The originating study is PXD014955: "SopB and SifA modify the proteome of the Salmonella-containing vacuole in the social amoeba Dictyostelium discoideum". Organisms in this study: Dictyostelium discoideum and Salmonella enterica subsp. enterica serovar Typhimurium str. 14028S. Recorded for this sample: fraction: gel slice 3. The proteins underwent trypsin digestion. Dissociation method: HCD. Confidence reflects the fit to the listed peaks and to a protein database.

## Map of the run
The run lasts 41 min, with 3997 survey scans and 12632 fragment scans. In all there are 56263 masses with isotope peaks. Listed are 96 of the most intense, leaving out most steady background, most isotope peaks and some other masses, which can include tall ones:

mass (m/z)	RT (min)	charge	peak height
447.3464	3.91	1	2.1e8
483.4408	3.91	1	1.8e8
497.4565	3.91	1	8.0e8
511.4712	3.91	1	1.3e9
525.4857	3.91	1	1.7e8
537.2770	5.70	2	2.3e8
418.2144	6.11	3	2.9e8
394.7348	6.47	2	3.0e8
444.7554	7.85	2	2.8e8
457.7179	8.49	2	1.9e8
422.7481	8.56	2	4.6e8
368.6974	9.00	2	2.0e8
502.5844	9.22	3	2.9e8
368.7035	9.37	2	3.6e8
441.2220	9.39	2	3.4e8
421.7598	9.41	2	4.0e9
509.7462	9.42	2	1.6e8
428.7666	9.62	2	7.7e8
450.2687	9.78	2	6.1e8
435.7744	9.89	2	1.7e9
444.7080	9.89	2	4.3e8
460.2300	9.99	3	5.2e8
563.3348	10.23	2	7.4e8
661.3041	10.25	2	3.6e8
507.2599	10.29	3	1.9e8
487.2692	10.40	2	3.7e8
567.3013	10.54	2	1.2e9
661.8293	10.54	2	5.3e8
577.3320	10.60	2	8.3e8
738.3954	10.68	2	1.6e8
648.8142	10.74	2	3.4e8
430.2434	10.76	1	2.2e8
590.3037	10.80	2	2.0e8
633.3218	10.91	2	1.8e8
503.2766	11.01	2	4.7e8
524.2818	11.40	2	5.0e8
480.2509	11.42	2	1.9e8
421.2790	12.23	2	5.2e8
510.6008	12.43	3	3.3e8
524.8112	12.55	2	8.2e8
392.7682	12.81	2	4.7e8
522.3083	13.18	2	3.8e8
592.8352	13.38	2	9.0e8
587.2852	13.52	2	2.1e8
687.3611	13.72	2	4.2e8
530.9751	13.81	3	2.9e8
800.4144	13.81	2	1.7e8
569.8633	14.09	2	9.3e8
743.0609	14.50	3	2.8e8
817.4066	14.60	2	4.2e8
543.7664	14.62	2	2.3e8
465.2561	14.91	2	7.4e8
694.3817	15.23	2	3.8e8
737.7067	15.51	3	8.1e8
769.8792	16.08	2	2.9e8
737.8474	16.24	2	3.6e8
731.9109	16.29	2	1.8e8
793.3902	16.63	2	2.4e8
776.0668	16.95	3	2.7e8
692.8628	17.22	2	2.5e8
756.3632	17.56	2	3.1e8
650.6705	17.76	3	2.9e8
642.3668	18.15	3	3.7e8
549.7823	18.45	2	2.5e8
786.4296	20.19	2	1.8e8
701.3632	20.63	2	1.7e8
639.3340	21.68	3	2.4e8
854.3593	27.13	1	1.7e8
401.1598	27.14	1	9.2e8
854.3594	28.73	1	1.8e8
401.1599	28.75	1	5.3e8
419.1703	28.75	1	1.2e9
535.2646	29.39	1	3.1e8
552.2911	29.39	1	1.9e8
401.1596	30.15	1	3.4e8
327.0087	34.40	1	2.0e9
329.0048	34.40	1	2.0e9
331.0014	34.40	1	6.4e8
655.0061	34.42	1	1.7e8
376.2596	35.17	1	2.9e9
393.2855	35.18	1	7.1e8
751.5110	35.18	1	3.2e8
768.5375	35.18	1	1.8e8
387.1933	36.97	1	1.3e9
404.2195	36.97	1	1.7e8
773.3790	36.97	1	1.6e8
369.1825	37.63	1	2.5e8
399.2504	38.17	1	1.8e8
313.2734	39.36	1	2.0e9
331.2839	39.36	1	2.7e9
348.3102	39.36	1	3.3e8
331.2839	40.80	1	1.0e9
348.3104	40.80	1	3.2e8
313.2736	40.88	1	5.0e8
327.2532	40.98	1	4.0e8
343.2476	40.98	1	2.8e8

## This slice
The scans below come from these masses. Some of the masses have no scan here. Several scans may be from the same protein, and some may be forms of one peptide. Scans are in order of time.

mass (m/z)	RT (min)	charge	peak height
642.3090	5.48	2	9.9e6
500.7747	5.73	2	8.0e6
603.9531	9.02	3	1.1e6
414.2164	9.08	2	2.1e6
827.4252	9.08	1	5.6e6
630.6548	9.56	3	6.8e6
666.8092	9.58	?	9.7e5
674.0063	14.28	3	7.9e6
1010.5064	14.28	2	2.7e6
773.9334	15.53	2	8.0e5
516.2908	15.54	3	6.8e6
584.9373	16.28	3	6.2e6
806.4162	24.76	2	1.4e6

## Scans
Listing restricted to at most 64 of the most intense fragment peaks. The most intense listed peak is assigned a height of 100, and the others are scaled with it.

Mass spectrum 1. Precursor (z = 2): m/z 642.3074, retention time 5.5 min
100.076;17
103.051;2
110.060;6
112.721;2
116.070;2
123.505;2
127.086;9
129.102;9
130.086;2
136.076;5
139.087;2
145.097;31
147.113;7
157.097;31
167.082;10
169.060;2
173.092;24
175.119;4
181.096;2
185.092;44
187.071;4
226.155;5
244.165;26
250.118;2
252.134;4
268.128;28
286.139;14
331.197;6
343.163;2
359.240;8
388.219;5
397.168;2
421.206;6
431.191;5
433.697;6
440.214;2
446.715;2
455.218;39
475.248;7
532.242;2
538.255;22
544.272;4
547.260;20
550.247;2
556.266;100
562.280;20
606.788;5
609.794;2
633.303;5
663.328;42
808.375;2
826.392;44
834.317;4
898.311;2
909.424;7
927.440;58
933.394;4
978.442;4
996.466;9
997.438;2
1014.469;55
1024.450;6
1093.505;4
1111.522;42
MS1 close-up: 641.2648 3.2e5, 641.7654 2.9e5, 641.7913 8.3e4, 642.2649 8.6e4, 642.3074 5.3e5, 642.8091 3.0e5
Leading candidate: ATPSTYTSSGSPK
Confidence in the match: 0.99
Source protein: 2-oxoglutarate dehydrogenase, mitochondrial (ogdh, Q54JE4)
Fragment ions: 129.102 [y1-18], 130.086 [y1-17], 136.076 [imm. Y], 145.097 [a2], 147.113 [y1], 157.097 [int. PS-28], 167.082 [int. PS-18], 173.092 [b2], 185.092 [int. PS], 226.155 [y2-18], 244.165 [y2], 252.134 [b3-18], 268.128 [int. TPS-18], 286.139 [int. TPS], 331.197 [y3], 388.219 [y4], 440.214 [b5-18], 455.218 [y9-18(2+)], 475.248 [y5], 544.272 [y6-18], 547.260 [y11-18(2+)], 550.247 [int. PSTYT], 556.266 [y11(2+)], 562.280 [y6], 606.788 [y12(2+)], 633.303 [prec-18(2+)], 663.328 [y7], 808.375 [y8-18], 826.392 [y8], 909.424 [y9-18], 927.440 [y9], 996.466 [y10-18], 997.438 [y10-17], 1014.469 [y10], 1093.505 [y11-18], 1111.522 [y11]

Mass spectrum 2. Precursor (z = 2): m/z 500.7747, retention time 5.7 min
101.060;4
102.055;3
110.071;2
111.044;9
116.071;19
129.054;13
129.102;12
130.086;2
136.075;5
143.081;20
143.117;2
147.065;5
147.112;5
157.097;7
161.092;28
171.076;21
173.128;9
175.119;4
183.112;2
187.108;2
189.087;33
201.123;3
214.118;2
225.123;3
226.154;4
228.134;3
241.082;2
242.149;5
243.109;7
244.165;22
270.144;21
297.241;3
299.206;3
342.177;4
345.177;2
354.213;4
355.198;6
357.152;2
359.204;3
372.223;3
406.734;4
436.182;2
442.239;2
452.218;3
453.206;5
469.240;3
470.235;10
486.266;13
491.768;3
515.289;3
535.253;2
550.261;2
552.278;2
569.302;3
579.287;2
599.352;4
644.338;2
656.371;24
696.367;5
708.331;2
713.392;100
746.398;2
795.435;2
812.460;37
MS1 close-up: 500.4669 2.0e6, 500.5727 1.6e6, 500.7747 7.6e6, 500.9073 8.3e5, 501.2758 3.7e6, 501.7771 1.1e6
Leading candidate: STVGGINQPK
Confidence in the match: 0.99
Source protein: 2-oxoglutarate dehydrogenase, mitochondrial (ogdh, Q54JE4)
Fragment ions: 129.102 [y1-18], 130.086 [y1-17], 147.112 [y1], 157.097 [int. VG], 161.092 [a2], 171.076 [b2-18], 173.128 [int. TV-28], 183.112 [int. TV-18], 189.087 [b2], 201.123 [int. TV], 214.118 [int. VGG], 226.154 [y2-18], 228.134 [int. IN], 243.109 [int. NQ], 244.165 [y2], 270.144 [b3-18], 342.177 [int. GGIN], 345.177 [b4], 354.213 [y3-18], 355.198 [y3-17], 372.223 [y3], 406.734 [y8(2+)], 469.240 [y4-17], 486.266 [y4], 491.768 [prec-18(2+)], 599.352 [y5], 656.371 [y6], 696.367 [y7-17], 713.392 [y7], 795.435 [y8-17], 812.460 [y8]

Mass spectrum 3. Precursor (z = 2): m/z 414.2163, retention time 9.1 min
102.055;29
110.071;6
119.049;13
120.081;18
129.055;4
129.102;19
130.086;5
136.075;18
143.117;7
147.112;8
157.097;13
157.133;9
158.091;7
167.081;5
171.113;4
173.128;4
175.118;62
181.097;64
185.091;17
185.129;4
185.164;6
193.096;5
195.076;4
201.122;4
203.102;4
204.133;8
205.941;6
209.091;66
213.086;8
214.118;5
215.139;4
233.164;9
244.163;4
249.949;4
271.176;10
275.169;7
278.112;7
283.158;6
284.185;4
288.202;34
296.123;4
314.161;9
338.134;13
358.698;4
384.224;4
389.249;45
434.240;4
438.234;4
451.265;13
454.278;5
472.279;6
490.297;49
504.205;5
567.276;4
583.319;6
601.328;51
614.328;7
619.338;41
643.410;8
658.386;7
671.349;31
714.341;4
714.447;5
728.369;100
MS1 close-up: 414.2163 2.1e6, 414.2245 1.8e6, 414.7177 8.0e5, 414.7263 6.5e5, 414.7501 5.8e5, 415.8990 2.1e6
Leading candidate: [Gln->pyro-Glu]-QPETTLR
Confidence in the match: 0.99
Source protein: 2-oxoglutarate dehydrogenase, mitochondrial (ogdh, Q54JE4)
Fragment ions: 102.055 [imm. E], 158.091 [y1-17], 175.118 [y1], 181.097 [a2], 185.091 [int. TT-18], 203.102 [int. TT], 209.091 [b2], 215.139 [int. TL], 271.176 [y2-17], 288.202 [y2], 338.134 [b3], 358.698 [y6(2+)], 389.249 [y3], 490.297 [y4], 601.328 [y5-18], 619.338 [y5]
Apparently also in the isolation window: VGGYYLR, charge 2, m/z 414.22; its peaks: 157.097 [b2], 214.118 [b3], 451.265 [y3], 614.328 [y4], 671.349 [y5], 728.369 [y6]

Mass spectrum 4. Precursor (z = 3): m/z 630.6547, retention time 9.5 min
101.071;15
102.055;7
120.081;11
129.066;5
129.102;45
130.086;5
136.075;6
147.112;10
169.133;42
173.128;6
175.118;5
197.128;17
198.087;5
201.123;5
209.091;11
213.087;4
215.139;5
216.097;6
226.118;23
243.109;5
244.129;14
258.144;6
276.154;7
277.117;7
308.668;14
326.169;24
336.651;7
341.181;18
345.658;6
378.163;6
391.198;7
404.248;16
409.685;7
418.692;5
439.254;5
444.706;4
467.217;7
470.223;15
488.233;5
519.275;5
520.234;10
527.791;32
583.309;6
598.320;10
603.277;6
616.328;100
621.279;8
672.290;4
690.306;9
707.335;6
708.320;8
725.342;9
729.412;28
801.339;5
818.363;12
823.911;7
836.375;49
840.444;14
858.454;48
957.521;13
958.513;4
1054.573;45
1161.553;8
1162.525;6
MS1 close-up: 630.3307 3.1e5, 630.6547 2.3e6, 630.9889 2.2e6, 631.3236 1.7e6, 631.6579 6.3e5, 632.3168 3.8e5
Leading candidate: DKFETSQPVEIPDKEK
Confidence in the match: 0.99
Source protein: 2-oxoglutarate dehydrogenase, mitochondrial (ogdh, Q54JE4)
Fragment ions: 101.071 [imm. Q], 102.055 [imm. E], 120.081 [imm. F], 129.102 [y1-18], 130.086 [y1-17], 147.112 [y1], 169.133 [int. PV-28], 197.128 [int. PV], 198.087 [int. SQ-18], 213.087 [int. PD], 216.097 [int. SQ], 226.118 [b2-18], 244.129 [b2], 258.144 [y2-18], 276.154 [y2], 277.117 [int. FE], 308.668 [y5(2+)], 326.169 [int. PVE], 341.181 [int. PDK], 345.658 [b6-18(2+)], 378.163 [int. FET], 391.198 [b3], 404.248 [y3], 409.685 [b7-18(2+)], 418.692 [b7(2+)], 439.254 [int. PVEI], 467.217 [b8(2+)], 470.223 [int. PDKE], 519.275 [y4], 520.234 [b4], 527.791 [y9(2+)], 583.309 [y10-17(2+)], 598.320 [y5-18], 603.277 [b5-18], 616.328 [y5], 690.306 [b6-18], 708.320 [b6], 729.412 [y6], 818.363 [b7-18], 823.911 [y14(2+)], 836.375 [b7], 840.444 [y7-18], 858.454 [y7], 957.521 [y8], 1054.573 [y9]

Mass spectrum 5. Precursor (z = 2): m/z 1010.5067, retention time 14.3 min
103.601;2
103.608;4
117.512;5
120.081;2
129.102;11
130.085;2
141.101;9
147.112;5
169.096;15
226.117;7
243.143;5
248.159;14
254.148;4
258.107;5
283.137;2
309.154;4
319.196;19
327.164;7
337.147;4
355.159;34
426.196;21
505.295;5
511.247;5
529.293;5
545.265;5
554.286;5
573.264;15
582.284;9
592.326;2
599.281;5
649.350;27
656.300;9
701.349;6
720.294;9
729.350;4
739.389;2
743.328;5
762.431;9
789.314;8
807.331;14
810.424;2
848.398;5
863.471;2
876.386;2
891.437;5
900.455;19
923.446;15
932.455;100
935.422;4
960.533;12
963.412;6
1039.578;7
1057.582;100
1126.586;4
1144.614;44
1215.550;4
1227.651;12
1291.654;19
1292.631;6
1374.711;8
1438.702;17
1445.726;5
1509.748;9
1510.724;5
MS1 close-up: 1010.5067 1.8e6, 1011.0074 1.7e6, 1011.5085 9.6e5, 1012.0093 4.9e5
Leading candidate: GVPAGEAFM[Oxidation]SPPTLGSSVATK
Confidence in the match: 0.99
Source protein: 2-oxoglutarate dehydrogenase, mitochondrial (ogdh, Q54JE4)
Fragment ions: 120.081 [imm. F], 129.102 [a2], 130.085 [y1-17], 141.101 [int. PA-28], 147.112 [y1], 169.096 [int. PA], 226.117 [int. PAG], 248.159 [y2], 254.148 [b3], 258.107 [int. AGE], 319.196 [y3], 355.159 [int. PAGE], 426.196 [int. PAGEA], 505.295 [y5], 511.247 [b6], 529.293 [y11(2+)], 554.286 [a7], 573.264 [int. PAGEAF], 582.284 [b7], 592.326 [y6], 649.350 [y7], 729.350 [b8], 762.431 [y8], 863.471 [y9], 876.386 [b9], 900.455 [y19-64(2+)], 923.446 [y19-18(2+)], 932.455 [y19(2+)], 935.422 [a10], 960.533 [y10], 963.412 [b10], 1039.578 [y11-18], 1057.582 [y11], 1144.614 [y12], 1227.651 [y13-64], 1291.654 [y13], 1374.711 [y14-64], 1509.748 [y15]

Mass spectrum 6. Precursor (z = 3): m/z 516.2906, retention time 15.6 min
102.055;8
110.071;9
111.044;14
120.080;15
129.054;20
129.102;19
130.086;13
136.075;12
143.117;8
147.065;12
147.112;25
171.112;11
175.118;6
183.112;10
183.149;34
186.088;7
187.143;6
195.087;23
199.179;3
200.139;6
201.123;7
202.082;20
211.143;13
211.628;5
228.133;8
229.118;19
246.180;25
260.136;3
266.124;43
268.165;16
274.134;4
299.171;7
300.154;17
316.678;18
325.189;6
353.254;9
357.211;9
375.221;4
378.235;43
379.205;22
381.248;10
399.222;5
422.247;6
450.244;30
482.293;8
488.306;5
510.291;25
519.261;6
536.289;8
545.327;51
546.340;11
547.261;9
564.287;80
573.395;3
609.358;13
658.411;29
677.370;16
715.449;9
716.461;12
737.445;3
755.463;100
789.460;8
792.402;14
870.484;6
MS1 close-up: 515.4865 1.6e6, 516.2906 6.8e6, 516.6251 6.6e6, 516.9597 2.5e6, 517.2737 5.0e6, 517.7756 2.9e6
Leading candidate: GHALANLDPLGLEVK
Confidence in the match: 0.99
Source protein: 2-oxoglutarate dehydrogenase, mitochondrial (ogdh, Q54JE4)
Fragment ions: 102.055 [imm. E], 110.071 [imm. H], 129.102 [y1-18], 130.086 [y1-17], 143.117 [int. LG-28], 147.112 [y1], 171.112 [int. LG], 183.149 [int. PL-28], 186.088 [int. AN], 195.087 [b2], 200.139 [int. NL-28], 201.123 [int. LD-28], 211.143 [int. PL], 228.133 [int. NL], 229.118 [int. LD], 246.180 [y2], 266.124 [b3], 268.165 [int. PLG], 274.134 [b6-17(2+)], 299.171 [int. LAN], 300.154 [int. GLE], 357.211 [y3-18], 375.221 [y3], 378.235 [y7(2+)], 379.205 [b4], 381.248 [int. PLGL], 399.222 [int. GLEV], 422.247 [a5], 450.244 [b5], 488.306 [y4], 510.291 [prec-18(3+)], 536.289 [a6], 545.327 [y5], 547.261 [b6-17], 564.287 [b6], 609.358 [int. PLGLEV], 658.411 [y6], 677.370 [b7], 737.445 [y7-18], 755.463 [y7], 792.402 [b8], 870.484 [y8]

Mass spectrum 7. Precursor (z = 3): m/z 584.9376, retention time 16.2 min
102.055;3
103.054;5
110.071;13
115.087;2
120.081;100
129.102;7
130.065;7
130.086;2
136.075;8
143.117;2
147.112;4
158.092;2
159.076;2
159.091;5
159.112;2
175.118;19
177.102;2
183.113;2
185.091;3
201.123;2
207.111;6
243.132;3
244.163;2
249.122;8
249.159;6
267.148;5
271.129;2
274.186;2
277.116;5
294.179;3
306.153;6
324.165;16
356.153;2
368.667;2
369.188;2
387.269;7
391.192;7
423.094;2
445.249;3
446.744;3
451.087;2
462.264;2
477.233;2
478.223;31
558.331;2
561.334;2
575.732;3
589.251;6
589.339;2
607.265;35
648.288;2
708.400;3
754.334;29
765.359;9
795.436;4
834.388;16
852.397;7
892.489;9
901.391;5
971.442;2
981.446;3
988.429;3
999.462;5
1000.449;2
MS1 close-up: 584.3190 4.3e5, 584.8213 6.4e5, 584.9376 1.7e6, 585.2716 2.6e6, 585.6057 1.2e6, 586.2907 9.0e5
Leading candidate: SVHPSWASFFESSER
Confidence in the match: 0.99
Source protein: 2-oxoglutarate dehydrogenase, mitochondrial (ogdh, Q54JE4)
Fragment ions: 102.055 [imm. E], 110.071 [imm. H], 120.081 [imm. F], 158.092 [y1-17], 159.076 [int. AS], 159.091 [imm. W], 159.112 [a2], 175.118 [y1], 185.091 [int. PS], 249.122 [int. FE-28], 277.116 [int. FE], 306.153 [b3-18], 324.165 [b3], 368.667 [y6-18(2+)], 391.192 [y3], 478.223 [y4], 589.251 [y5-18], 607.265 [y5], 754.334 [y6], 765.359 [b7], 834.388 [b8-18], 852.397 [b8], 901.391 [y7], 981.446 [b9-18], 988.429 [y8], 999.462 [b9]

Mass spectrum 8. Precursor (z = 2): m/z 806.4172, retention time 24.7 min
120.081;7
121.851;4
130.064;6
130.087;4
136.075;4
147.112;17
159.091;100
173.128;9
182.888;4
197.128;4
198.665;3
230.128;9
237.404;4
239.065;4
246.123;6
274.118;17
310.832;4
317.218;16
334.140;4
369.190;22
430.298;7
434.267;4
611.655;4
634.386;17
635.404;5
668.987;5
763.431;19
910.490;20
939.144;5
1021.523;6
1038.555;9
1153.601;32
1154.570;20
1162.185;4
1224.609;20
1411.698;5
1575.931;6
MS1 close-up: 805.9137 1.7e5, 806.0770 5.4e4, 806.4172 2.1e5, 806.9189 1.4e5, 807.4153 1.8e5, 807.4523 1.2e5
Leading candidate: LSWADQFEGFLGLK via the M+1 peak
Confidence in the match: 0.99
Source protein: 2-oxoglutarate dehydrogenase, mitochondrial (ogdh, Q54JE4)
Fragment ions: 120.081 [imm. F], 130.087 [y1-17], 147.112 [y1], 159.091 [imm. W], 173.128 [a2], 246.123 [int. SW-28], 274.118 [int. SW], 317.218 [y3], 334.140 [int. FEG], 369.190 [b3-18], 430.298 [y4], 634.386 [y6], 763.431 [y7], 910.490 [y8], 1021.523 [y9-17], 1038.555 [y9], 1153.601 [y10], 1224.609 [y11]

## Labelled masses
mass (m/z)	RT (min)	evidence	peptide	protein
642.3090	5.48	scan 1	ATPSTYTSSGSPK	ogdh
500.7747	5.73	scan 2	STVGGINQPK	ogdh
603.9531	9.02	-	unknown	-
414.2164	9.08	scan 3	[Gln->pyro-Glu]-QPETTLR	ogdh
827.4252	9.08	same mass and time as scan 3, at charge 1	[Gln->pyro-Glu]-QPETTLR	ogdh
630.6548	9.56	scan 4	DKFETSQPVEIPDKEK	ogdh
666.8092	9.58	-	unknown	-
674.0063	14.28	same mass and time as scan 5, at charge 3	GVPAGEAFM[Oxidation]SPPTLGSSVATK	ogdh
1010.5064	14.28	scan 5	GVPAGEAFM[Oxidation]SPPTLGSSVATK	ogdh
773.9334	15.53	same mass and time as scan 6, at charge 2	GHALANLDPLGLEVK	ogdh
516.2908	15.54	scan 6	GHALANLDPLGLEVK	ogdh
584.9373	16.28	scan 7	SVHPSWASFFESSER	ogdh
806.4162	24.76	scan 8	LSWADQFEGFLGLK via the M+1 peak	ogdh

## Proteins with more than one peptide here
- Scans 1, 2, 3, 4, 5, 6, 7 and 8: 8 peptides of 2-oxoglutarate dehydrogenase, mitochondrial (ogdh, Q54JE4). These scans cover residues 30-39, 70-118, 137-151, 188-194, 226-241 and 248-261 of its 1013 residues.